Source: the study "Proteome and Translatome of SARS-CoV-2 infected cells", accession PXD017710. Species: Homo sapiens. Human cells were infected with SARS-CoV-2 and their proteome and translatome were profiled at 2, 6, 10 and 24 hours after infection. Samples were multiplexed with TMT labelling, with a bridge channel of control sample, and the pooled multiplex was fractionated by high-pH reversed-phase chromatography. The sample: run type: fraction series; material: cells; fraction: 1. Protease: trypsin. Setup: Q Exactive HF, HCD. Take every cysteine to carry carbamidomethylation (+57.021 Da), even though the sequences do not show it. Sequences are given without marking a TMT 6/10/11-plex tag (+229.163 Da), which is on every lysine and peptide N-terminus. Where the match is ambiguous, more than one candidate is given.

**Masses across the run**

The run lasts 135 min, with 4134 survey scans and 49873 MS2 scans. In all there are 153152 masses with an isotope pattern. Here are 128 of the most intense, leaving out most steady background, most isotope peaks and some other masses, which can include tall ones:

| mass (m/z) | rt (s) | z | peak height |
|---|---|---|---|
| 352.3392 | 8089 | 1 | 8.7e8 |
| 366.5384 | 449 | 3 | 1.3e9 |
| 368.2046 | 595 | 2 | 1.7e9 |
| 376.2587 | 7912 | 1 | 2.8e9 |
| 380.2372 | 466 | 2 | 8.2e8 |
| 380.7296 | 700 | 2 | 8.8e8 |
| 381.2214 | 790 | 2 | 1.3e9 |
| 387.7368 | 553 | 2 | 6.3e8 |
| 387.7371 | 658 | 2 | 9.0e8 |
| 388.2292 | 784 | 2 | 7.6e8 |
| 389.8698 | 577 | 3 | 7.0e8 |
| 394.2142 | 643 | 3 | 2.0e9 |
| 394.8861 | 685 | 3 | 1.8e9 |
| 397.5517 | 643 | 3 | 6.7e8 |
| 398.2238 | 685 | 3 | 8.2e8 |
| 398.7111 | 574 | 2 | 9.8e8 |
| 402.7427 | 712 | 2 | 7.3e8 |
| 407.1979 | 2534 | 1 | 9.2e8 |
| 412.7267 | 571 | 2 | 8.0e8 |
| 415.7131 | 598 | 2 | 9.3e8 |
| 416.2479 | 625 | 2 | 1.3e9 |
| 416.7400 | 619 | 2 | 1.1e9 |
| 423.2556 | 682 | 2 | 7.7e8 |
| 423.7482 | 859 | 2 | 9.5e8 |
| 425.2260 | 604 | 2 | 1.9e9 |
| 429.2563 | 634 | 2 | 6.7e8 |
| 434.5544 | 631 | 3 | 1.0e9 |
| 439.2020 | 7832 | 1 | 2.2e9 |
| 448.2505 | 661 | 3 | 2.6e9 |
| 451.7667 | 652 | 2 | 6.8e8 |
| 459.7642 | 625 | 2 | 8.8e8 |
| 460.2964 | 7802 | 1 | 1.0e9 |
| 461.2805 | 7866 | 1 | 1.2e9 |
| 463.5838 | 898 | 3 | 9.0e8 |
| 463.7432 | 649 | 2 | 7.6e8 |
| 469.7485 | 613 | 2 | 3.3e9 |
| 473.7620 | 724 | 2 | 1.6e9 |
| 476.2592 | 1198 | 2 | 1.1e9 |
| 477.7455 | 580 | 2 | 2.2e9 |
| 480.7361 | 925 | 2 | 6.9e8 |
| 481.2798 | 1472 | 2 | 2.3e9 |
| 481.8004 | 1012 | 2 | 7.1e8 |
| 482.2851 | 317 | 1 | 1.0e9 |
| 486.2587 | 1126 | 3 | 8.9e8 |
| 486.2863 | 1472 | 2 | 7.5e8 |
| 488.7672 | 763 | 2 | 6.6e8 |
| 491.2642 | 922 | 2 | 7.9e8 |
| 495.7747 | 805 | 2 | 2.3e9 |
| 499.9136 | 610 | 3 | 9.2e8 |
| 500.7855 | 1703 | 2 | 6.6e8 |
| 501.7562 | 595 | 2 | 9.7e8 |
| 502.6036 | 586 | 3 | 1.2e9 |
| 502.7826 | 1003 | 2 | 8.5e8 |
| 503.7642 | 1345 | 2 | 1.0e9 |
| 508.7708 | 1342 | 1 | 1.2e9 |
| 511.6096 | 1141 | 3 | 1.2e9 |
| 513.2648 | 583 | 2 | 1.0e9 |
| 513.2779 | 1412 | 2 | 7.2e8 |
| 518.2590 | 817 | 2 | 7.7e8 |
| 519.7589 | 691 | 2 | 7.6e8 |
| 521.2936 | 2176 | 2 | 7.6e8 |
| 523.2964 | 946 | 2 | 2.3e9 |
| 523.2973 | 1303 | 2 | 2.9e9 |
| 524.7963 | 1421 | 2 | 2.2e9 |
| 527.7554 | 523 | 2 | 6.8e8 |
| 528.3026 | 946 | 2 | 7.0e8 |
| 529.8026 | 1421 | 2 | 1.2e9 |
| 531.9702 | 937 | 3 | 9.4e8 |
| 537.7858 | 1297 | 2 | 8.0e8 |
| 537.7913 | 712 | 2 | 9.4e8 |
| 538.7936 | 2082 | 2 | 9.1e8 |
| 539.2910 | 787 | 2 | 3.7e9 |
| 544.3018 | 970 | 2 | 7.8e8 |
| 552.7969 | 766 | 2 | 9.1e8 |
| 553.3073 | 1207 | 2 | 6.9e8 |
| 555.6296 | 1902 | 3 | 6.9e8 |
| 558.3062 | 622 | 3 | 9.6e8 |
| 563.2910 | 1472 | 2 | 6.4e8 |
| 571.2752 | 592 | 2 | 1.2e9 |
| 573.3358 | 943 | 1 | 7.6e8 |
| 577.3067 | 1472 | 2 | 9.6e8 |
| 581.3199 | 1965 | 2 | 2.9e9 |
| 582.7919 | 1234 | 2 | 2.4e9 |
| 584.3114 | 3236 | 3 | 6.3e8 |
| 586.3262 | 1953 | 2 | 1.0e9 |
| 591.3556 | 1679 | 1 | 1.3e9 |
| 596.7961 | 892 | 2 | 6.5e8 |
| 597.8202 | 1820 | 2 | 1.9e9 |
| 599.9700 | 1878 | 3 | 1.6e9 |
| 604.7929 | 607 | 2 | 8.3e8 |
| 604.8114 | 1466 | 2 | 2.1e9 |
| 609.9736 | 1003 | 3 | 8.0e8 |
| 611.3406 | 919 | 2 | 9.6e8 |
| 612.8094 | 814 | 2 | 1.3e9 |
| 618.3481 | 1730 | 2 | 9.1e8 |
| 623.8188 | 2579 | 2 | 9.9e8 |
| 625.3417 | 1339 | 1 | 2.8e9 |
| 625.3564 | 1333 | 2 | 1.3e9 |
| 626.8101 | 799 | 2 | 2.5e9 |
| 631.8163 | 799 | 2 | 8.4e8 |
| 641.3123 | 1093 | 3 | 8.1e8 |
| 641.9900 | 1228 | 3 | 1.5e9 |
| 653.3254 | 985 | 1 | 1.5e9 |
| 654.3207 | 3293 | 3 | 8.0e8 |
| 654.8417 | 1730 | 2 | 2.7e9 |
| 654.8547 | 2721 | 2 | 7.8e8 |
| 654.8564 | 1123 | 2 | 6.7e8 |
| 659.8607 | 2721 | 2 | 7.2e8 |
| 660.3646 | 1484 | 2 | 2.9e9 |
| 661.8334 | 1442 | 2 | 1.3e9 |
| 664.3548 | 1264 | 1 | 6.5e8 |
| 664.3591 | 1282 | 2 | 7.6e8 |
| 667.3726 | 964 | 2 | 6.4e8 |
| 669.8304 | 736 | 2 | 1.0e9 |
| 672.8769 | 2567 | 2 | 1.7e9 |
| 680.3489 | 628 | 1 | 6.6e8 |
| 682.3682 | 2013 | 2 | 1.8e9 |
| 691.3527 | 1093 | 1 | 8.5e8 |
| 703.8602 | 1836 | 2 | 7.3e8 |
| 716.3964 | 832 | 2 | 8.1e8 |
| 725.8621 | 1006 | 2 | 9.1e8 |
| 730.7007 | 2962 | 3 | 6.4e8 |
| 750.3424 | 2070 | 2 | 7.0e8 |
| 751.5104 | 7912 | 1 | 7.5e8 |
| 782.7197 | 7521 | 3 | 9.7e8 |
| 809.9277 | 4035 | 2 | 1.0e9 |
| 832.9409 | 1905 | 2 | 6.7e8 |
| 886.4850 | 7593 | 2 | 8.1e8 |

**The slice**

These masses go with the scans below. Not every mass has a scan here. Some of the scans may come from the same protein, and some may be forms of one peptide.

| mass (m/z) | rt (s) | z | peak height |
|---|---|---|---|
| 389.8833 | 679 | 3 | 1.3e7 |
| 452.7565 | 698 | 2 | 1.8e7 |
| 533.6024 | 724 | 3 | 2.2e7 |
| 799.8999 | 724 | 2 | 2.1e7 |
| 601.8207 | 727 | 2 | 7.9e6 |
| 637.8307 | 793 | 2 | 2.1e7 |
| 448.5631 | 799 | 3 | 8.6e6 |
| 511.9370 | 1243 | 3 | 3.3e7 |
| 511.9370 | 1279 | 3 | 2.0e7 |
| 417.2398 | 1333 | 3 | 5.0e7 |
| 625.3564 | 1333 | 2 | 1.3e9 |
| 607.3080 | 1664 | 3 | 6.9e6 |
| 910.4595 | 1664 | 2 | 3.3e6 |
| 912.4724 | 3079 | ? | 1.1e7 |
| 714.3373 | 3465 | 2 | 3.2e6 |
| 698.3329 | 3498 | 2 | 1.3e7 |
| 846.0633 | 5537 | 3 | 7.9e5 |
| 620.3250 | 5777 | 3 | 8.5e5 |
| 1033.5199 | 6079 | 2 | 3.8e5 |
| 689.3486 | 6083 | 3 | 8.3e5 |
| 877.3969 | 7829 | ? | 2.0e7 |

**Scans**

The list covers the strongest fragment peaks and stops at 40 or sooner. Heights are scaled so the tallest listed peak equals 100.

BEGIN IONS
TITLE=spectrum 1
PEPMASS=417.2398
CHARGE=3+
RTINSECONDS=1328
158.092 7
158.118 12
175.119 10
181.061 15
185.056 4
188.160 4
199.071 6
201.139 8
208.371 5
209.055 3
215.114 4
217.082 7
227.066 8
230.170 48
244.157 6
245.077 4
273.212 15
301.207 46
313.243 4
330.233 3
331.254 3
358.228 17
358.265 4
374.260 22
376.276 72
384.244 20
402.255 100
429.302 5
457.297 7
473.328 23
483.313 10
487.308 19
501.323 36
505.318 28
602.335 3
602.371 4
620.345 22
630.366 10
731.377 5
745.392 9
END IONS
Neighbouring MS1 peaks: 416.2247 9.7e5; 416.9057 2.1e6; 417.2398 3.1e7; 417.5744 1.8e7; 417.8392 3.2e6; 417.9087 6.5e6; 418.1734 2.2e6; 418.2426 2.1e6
Fragment ions: 376.276 y1, 505.318 y2, 620.345 y3, 301.207 b1, 402.255 b2, 501.323 b3, 630.366 b4, 745.392 b5, 358.265 y1-H2O, 487.308 y2-H2O, 244.157 y2-H2O²⁺, 602.335 y3-H2O, 731.377 y4-H2O, 384.244 b2-H2O, 483.313 b3-H2O, 273.212 a1, 374.260 a2, 473.328 a3, 602.371 a4, 217.082 internal ED-CO, 227.066 internal ED-H2O, 245.077 internal ED, 230.170 intact tag
Top hit: ATVEDEK
Probability correct: 0.99
From: Heat shock cognate 71 kDa protein (HSPA8, P11142)

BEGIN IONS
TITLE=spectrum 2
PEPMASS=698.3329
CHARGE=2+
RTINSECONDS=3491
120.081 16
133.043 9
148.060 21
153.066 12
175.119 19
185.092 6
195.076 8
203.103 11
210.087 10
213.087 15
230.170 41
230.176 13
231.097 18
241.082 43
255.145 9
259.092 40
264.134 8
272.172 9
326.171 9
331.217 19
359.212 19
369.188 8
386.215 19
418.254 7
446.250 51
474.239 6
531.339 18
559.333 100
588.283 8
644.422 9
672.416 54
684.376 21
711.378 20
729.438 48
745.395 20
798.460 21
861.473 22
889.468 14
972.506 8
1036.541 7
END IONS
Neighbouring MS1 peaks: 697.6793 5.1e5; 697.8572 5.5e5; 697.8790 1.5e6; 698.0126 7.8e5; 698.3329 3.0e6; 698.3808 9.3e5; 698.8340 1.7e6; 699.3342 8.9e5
Fragment ions: 148.060 y1, 446.250 b2, 559.333 b3, 672.416 b4, 729.438 b5, 889.468 b6, 259.092 y2-H2O, 972.506 b7-H2O, 418.254 a2, 531.339 a3, 644.422 a4, 861.473 a6, 203.103 internal TE-CO, 213.087 internal TE-H2O, 231.097 internal TE, 133.043 immonium C(cam), 230.170 intact tag
Top hit: SELLGCTEEE
Probability correct: 0.98
From: EGF-like repeat and discoidin I-like domain-containing protein 3 (EDIL3, O43854)

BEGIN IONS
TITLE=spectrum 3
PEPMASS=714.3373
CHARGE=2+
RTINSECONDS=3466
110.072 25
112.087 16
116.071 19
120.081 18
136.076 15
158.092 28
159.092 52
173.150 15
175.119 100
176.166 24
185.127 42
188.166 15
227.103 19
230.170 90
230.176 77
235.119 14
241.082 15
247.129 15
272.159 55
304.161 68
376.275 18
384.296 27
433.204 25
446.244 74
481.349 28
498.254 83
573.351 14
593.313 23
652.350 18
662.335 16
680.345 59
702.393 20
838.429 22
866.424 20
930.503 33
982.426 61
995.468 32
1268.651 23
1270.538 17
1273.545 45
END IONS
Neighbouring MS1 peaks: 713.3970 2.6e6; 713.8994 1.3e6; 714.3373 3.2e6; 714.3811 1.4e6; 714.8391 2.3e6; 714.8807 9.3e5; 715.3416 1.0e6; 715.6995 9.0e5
Fragment ions: 175.119 y1, 304.161 y2, 433.204 y3, 982.426 y7, 446.244 b2, 593.313 b3, 680.345 b4, 866.424 b5, 995.468 b6, 158.092 y1-NH3, 662.335 b4-H2O, 652.350 a4, 838.429 a5, 112.087 immonium R-NH3, 120.081 immonium F, 159.092 immonium W, 230.170 intact tag
Top hit: TDFSWEEER
Probability correct: 0.99
From: Small ribosomal subunit protein mS27 (MRPS27, Q92552)

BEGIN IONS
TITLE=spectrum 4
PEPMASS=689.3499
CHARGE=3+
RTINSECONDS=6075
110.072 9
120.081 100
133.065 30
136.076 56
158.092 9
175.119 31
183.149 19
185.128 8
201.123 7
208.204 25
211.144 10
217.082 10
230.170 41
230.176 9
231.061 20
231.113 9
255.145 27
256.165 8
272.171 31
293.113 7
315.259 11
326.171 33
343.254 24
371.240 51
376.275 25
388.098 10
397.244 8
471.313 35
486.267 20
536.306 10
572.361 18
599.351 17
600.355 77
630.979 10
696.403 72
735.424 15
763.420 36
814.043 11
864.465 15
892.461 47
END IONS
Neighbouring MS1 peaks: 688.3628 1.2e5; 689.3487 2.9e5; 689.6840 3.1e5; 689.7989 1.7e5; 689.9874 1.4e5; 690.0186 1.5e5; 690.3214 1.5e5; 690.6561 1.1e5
Fragment ions: 175.119 y1, 272.171 y2, 371.240 y3, 486.267 y4, 599.351 y5, 696.403 y6, 343.254 b1, 471.313 b2, 600.355 b3, 763.420 b4, 892.461 b5, 158.092 y1-NH3, 255.145 y2-NH3, 315.259 a1, 572.361 a3, 735.424 a4, 864.465 a5, 183.149 internal PI-CO, 211.144 internal PI, 217.082 internal TD, 231.061 internal DD, 293.113 internal EY, 326.171 internal DPI, 120.081 immonium F, 136.076 immonium Y, 230.170 intact tag
Top hit: IQEYEFTDDPIDVPR
Probability correct: 0.99
From: Transcriptional adapter 3 (TADA3, O75528)

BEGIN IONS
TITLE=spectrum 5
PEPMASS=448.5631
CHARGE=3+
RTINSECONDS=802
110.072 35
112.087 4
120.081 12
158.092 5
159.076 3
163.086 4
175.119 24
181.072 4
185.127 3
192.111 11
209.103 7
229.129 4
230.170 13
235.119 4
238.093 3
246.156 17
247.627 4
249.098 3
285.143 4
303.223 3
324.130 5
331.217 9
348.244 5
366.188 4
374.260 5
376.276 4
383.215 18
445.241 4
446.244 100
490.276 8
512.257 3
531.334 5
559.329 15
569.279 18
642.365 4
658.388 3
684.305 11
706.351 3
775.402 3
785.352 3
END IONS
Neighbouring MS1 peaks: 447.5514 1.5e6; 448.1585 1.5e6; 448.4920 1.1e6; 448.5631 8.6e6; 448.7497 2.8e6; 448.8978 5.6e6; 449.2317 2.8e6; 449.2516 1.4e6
Fragment ions: 175.119 y1, 246.156 y2, 383.215 y3, 192.111 y3²⁺, 512.257 y4, 569.279 y5, 285.143 y5²⁺, 684.305 y6, 785.352 y7, 331.217 b1, 446.244 b2, 559.329 b3, 775.402 b5, 158.092 y1-NH3, 229.129 y2-NH3, 366.188 y3-NH3, 247.627 y4-H2O²⁺, 642.365 b4-H2O, 303.223 a1, 531.334 a3, 209.103 internal HA, 324.130 internal GEH, 110.072 immonium H, 112.087 immonium R-NH3, 230.170 intact tag
Top hit: TDLTN(+0.98)GEHAR
Probability correct: 0.99
From: Brefeldin A-inhibited guanine nucleotide-exchange protein 2 (ARFGEF2, Q9Y6D5)

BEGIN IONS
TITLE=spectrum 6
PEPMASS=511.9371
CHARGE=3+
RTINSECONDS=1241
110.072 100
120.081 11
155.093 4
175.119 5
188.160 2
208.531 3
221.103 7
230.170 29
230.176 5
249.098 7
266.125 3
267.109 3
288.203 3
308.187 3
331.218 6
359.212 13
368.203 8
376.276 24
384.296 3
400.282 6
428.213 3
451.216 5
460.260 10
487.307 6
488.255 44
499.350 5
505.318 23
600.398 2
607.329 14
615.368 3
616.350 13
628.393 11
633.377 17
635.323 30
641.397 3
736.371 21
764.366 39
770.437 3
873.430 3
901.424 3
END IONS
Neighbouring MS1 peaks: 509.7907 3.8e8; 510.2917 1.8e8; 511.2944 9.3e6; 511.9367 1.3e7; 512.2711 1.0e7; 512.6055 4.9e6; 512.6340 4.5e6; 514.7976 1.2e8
Fragment ions: 376.276 y1, 505.318 y2, 633.377 y3, 770.437 y4, 359.212 b1, 488.255 b2, 635.323 b3, 764.366 b4, 901.424 b5, 451.216 b5²⁺, 487.307 y2-H2O, 615.368 y3-H2O, 616.350 y3-NH3, 331.218 a1, 460.260 a2, 607.329 a3, 736.371 a4, 873.430 a5, 249.098 internal EH-H2O, 266.125 internal HQ, 267.109 internal EH, 110.072 immonium H, 120.081 immonium F, 230.170 intact tag
Top hit: EEFEHQQ(+0.98)K
Probability correct: 0.99
From: Heat shock cognate 71 kDa protein (HSPA8, P11142)

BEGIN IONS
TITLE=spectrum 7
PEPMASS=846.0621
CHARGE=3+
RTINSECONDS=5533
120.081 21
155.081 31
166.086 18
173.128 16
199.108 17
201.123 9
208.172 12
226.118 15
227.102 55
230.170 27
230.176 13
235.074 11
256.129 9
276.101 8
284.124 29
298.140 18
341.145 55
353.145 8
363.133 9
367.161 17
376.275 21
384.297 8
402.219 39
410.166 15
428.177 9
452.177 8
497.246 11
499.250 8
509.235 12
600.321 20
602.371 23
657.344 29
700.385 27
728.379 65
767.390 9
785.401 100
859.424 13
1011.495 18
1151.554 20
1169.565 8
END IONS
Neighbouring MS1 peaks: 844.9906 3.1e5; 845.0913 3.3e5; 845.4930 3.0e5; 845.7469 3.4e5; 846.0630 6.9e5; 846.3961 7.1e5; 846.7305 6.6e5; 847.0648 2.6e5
Fragment ions: 166.086 y1, 402.219 b2, 600.321 b4, 657.344 b5, 728.379 b6, 785.401 b7, 1011.495 b9, 1169.565 b11, 767.390 b7-H2O, 1151.554 b11-H2O, 700.385 a6, 155.081 internal GP, 173.128 internal SL-CO, 199.108 internal PT, 201.123 internal SL, 226.118 internal AGP, 227.102 internal PE, 235.074 internal SM(+15.99), 256.129 internal PTG, 276.101 internal M(+15.99)Q, 284.124 internal GPE, 298.140 internal PEA, 341.145 internal PGAD, 363.133 internal SM(+15.99)Q, 428.177 internal PGADS, 120.081 immonium F, 230.170 intact tag
Top hit: GDPTGAGPEASLEPGADSVSM(+15.99)QAF
Probability correct: 0.70
Could also be: GDPTGAGPEASLEP(+15.99)GADSVSMQAF (prob. 0.20)
From: RNA-binding protein 10 (RBM10, P98175)

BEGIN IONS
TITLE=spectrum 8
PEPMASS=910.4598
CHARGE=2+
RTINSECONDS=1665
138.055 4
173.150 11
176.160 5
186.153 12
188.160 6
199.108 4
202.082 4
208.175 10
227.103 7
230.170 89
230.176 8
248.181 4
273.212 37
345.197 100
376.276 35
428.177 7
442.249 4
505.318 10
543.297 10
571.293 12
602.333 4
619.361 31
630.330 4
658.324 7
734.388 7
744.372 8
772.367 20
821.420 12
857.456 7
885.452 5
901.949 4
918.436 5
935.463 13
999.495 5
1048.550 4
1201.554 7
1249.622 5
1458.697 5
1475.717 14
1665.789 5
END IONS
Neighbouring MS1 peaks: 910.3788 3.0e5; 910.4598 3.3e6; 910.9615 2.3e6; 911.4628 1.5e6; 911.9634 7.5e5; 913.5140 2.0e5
Fragment ions: 376.276 y1, 505.318 y2, 619.361 y3, 734.388 y4, 821.420 y5, 935.463 y6, 1048.550 y7, 1249.622 y9, 1475.717 y11, 345.197 b1, 442.249 b2, 571.293 b3, 658.324 b4, 772.367 b5, 885.452 b6, 999.495 b7, 1201.554 b9, 602.333 y3-NH3, 918.436 y6-NH3, 1458.697 y11-NH3, 543.297 a3, 630.330 a4, 744.372 a5, 857.456 a6, 901.949 precursor-NH3²⁺, 199.108 internal PE-CO, 202.082 internal SN, 227.103 internal PE, 428.177 internal PESN, 230.170 intact tag
Top hit: DPESNINSDNEK
Probability correct: 0.99
From: ATP-dependent DNA/RNA helicase DHX36 (DHX36, Q9H2U1)

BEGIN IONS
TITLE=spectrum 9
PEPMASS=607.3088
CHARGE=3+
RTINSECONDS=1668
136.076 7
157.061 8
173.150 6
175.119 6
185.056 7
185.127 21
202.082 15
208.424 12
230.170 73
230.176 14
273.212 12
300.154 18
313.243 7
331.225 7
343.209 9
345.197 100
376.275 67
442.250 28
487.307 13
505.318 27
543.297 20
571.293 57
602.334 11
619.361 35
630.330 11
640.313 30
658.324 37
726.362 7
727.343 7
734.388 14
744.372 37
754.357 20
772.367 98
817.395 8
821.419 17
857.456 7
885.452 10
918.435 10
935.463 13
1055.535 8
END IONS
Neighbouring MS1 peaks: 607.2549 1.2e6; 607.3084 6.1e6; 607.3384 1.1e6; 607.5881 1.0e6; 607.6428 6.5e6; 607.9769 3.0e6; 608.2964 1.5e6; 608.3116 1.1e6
Same neutral mass as scan 8, at another charge and at about the same time. Recurring here: scan 8's b5, b6, y1, y2, y3, y4, y5 and y6.
Fragment ions: 376.275 y1, 505.318 y2, 619.361 y3, 734.388 y4, 821.419 y5, 935.463 y6, 345.197 b1, 442.250 b2, 571.293 b3, 658.324 b4, 772.367 b5, 885.452 b6, 487.307 y2-H2O, 602.334 y3-NH3, 918.435 y6-NH3, 640.313 b4-H2O, 754.357 b5-H2O, 543.297 a3, 630.330 a4, 744.372 a5, 857.456 a6, 202.082 internal SN, 230.170 intact tag
Top hit: DPESNINSDNEK
Probability correct: 0.99
From: ATP-dependent DNA/RNA helicase DHX36 (DHX36, Q9H2U1)

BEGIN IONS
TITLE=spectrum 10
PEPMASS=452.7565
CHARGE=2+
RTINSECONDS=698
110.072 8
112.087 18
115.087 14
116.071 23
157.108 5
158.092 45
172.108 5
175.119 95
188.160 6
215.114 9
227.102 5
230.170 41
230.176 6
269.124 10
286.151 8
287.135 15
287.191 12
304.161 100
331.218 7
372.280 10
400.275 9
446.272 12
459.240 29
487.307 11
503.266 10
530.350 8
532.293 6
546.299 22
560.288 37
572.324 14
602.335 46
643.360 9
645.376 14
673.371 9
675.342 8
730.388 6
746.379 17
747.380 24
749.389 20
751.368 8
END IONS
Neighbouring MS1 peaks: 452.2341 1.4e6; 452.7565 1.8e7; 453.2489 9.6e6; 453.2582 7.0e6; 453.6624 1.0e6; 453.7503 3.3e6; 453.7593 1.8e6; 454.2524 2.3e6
Fragment ions: 175.119 y1, 546.299 y6, 503.266 b3, 560.288 b4, 673.371 b5, 730.388 b6, 157.108 y1-H2O, 158.092 y1-NH3, 215.114 y2-NH3, 331.218 a1, 532.293 a4, 645.376 a5, 112.087 immonium R-NH3, 230.170 intact tag
Top hit: EGSGLGR
Probability correct: 0.95
From: RNA-binding protein 10 (RBM10, P98175) (or a close relative)

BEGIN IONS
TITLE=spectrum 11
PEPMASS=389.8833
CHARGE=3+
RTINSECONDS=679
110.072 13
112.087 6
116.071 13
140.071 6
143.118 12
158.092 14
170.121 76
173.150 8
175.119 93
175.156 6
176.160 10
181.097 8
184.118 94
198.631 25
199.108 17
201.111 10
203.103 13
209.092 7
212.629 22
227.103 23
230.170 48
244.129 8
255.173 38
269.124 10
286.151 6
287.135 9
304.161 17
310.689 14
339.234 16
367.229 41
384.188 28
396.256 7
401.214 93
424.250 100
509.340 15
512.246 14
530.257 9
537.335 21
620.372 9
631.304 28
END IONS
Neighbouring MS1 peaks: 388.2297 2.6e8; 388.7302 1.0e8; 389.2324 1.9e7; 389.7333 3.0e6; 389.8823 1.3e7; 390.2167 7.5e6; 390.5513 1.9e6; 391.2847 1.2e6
Fragment ions: 175.119 y1, 304.161 y2, 401.214 y3, 201.111 y3²⁺, 530.257 y4, 631.304 y5, 367.229 b1, 184.118 b1²⁺, 424.250 b2, 212.629 b2²⁺, 537.335 b3, 158.092 y1-NH3, 286.151 y2-H2O, 287.135 y2-NH3, 384.188 y3-NH3, 512.246 y4-H2O, 620.372 b4-H2O, 310.689 b4-H2O²⁺, 339.234 a1, 396.256 a2, 509.340 a3, 199.108 internal EP-CO, 209.092 internal EP-H2O, 227.103 internal EP, 110.072 immonium H, 112.087 immonium R-NH3, 230.170 intact tag
Top hit: HGLTEPER
Probability correct: 0.99
From: Brefeldin A-inhibited guanine nucleotide-exchange protein 2 (ARFGEF2, Q9Y6D5)

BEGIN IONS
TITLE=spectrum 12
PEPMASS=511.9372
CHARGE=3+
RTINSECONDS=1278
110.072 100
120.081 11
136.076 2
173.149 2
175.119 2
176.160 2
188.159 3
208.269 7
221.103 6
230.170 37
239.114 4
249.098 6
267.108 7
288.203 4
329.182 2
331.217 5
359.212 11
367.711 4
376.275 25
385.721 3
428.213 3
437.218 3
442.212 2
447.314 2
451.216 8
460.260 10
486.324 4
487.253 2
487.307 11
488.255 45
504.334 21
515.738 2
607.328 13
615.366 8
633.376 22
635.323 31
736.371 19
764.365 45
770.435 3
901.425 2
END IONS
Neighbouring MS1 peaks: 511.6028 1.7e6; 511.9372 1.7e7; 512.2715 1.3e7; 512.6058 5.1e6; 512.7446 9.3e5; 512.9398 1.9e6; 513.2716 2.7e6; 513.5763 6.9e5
The same precursor as scan 6. A modification may sit on another residue here, which would move the fragments between the two sites. The peaks in common include that scan's b2, b3, b4, b5, b5²⁺, y1, y3 and y4.
Fragment ions: 376.275 y1, 504.334 y2, 633.376 y3, 770.435 y4, 385.721 y4²⁺, 359.212 b1, 488.255 b2, 635.323 b3, 764.365 b4, 901.425 b5, 451.216 b5²⁺, 515.738 b6²⁺, 486.324 y2-H2O, 487.307 y2-NH3, 615.366 y3-H2O, 442.212 b5-H2O²⁺, 331.217 a1, 460.260 a2, 607.328 a3, 736.371 a4, 239.114 internal EH-CO, 249.098 internal EH-H2O, 267.108 internal EH, 110.072 immonium H, 120.081 immonium F, 230.170 intact tag
Top hit: EEFEHQ(+0.98)QK
Probability correct: 0.99
From: Heat shock cognate 71 kDa protein (HSPA8, P11142)

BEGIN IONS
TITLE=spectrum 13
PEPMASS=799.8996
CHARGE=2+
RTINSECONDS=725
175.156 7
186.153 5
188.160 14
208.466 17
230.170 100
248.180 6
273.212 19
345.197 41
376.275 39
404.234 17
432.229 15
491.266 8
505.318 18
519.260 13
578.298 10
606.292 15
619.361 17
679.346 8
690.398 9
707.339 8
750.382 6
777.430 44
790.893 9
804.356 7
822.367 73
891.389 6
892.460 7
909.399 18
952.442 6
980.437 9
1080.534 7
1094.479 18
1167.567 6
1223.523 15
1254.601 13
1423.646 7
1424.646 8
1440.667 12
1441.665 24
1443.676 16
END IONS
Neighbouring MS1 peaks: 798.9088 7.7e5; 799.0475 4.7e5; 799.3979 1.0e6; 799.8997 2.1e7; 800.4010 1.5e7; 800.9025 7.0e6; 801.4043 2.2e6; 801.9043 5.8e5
Fragment ions: 376.275 y1, 505.318 y2, 619.361 y3, 690.398 y4, 777.430 y5, 892.460 y6, 1080.534 y8, 1167.567 y9, 1254.601 y10, 345.197 b1, 432.229 b2, 519.260 b3, 606.292 b4, 707.339 b5, 822.367 b6, 909.399 b7, 980.437 b8, 1094.479 b9, 1223.523 b10, 804.356 b6-H2O, 891.389 b7-H2O, 404.234 a2, 491.266 a3, 578.298 a4, 679.346 a5, 952.442 a8, 790.893 precursor-H2O²⁺, 230.170 intact tag
Top hit: DSSSTDSANEK
Probability correct: 0.99
From: SPATS2-like protein (SPATS2L, Q9NUQ6)

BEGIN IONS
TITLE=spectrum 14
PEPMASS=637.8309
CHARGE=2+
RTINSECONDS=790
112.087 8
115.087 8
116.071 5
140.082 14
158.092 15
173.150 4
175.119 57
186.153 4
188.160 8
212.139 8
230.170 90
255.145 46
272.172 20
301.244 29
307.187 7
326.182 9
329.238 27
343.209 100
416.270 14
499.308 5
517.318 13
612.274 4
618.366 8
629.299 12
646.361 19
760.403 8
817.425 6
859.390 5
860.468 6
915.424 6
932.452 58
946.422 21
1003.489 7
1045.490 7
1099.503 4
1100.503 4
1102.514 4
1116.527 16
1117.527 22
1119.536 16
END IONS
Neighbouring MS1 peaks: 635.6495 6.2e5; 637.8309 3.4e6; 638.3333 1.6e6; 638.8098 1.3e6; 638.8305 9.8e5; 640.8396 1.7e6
Fragment ions: 175.119 y1, 272.172 y2, 343.209 y3, 629.299 y6, 859.390 y8, 946.422 y9, 329.238 b1, 416.270 b2, 517.318 b3, 646.361 b4, 760.403 b5, 817.425 b6, 932.452 b7, 1003.489 b8, 158.092 y1-NH3, 255.145 y2-NH3, 326.182 y3-NH3, 612.274 y6-NH3, 499.308 b3-H2O, 915.424 b7-NH3, 301.244 a1, 618.366 a4, 112.087 immonium R-NH3, 230.170 intact tag
Top hit: VSTENGDAPR
Probability correct: 0.99
From: Brefeldin A-inhibited guanine nucleotide-exchange protein 2 (ARFGEF2, Q9Y6D5)

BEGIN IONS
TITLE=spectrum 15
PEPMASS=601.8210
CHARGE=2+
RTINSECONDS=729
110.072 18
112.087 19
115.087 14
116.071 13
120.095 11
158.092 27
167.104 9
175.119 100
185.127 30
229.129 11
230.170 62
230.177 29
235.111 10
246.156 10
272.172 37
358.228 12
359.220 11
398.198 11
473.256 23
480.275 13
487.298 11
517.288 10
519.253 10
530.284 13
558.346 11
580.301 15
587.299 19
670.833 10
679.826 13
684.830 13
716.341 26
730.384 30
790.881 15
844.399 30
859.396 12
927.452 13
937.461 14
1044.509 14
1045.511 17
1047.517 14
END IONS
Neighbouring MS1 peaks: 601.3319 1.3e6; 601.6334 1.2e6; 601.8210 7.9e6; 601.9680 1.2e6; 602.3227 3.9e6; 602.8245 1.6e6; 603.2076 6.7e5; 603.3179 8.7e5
Fragment ions: 175.119 y1, 246.156 y2, 487.298 y4, 730.384 y6, 358.228 b1, 473.256 b2, 587.299 b3, 716.341 b4, 844.399 b5, 158.092 y1-NH3, 229.129 y2-NH3, 112.087 immonium R-NH3, 230.170 intact tag
Top hit: QDNEQLAR
Probability correct: 0.99
From: Brefeldin A-inhibited guanine nucleotide-exchange protein 2 (ARFGEF2, Q9Y6D5) (or a close relative)

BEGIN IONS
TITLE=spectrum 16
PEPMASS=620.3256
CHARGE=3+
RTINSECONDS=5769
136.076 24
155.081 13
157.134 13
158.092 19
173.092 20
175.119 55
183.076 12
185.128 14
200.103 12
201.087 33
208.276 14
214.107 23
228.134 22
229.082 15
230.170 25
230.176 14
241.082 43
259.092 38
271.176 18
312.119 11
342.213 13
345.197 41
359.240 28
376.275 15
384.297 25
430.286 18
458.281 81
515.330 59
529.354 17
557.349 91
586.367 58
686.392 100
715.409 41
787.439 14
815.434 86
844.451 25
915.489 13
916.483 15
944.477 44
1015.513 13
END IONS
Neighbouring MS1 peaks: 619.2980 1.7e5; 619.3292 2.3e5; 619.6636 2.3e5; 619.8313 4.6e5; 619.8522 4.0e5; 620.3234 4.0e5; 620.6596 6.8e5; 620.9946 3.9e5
Fragment ions: 175.119 y1, 359.240 y3, 515.330 y5, 586.367 y6, 715.409 y7, 844.451 y8, 915.489 y9, 345.197 b1, 458.281 b2, 557.349 b3, 686.392 b4, 815.434 b5, 944.477 b6, 1015.513 b7, 158.092 y1-NH3, 271.176 y2-NH3, 342.213 y3-NH3, 430.286 a2, 529.354 a3, 787.439 a5, 916.483 a6, 157.134 internal AL-CO, 173.092 internal EA-CO, 183.076 internal EA-H2O, 185.128 internal AL, 201.087 internal EA, 228.134 internal AGV, 241.082 internal EE-H2O, 259.092 internal EE, 230.170 intact tag
Top hit: DLVEEEAEEAGVALR
Probability correct: 0.99
From: Interleukin-1 receptor-associated kinase 1 (IRAK1, P51617)

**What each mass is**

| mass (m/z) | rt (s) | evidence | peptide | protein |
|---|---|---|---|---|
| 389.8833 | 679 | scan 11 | HGLTEPER | ARFGEF2 |
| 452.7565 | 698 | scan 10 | EGSGLGR | RBM10 (or a close relative) |
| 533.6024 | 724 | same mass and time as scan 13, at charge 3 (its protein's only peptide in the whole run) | DSSSTDSANEK | SPATS2L (rests on one peptide) |
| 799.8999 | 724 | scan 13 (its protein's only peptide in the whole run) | DSSSTDSANEK | SPATS2L (rests on one peptide) |
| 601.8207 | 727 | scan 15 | QDNEQLAR | ARFGEF2 (or a close relative) |
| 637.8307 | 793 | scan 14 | VSTENGDAPR | ARFGEF2 |
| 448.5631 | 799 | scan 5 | TDLTN(+0.98)GEHAR | ARFGEF2 |
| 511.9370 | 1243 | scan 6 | EEFEHQQ(+0.98)K | HSPA8 |
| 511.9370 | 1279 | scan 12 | EEFEHQ(+0.98)QK | HSPA8 |
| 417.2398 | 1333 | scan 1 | ATVEDEK | HSPA8 |
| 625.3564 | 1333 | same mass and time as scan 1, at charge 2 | ATVEDEK | HSPA8 |
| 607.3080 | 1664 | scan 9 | DPESNINSDNEK | DHX36 |
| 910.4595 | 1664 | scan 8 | DPESNINSDNEK | DHX36 |
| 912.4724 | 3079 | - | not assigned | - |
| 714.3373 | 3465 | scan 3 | TDFSWEEER | MRPS27 |
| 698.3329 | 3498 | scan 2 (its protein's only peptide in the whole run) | SELLGCTEEE | EDIL3 (rests on one peptide) |
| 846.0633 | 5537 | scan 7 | GDPTGAGPEASLEPGADSVSM(+15.99)QAF (site uncertain) | RBM10 |
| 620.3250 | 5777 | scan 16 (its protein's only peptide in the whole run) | DLVEEEAEEAGVALR | IRAK1 (rests on one peptide) |
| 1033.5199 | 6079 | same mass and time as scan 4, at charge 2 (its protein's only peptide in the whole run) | IQEYEFTDDPIDVPR | TADA3 (rests on one peptide) |
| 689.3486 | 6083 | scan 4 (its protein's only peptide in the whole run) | IQEYEFTDDPIDVPR | TADA3 (rests on one peptide) |
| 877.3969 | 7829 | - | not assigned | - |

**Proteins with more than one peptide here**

- Scans 1, 6 and 12: 2 peptides of Heat shock cognate 71 kDa protein (HSPA8, P11142). These scans cover residues 551-557 and 590-597 of its 646 residues.
- Scans 5, 11, 14 and 15: 4 peptides of Brefeldin A-inhibited guanine nucleotide-exchange protein 2 (ARFGEF2, Q9Y6D5). These scans cover residues 248-257, 263-272, 308-315 and 1438-1445 of its 1785 residues. 1 of the peptides could also come from a close relative.
- Scans 7 and 10: 2 peptides of RNA-binding protein 10 (RBM10, P98175). These scans cover residues 473-496 and 873-879 of its 930 residues. 1 of the peptides could also come from a close relative.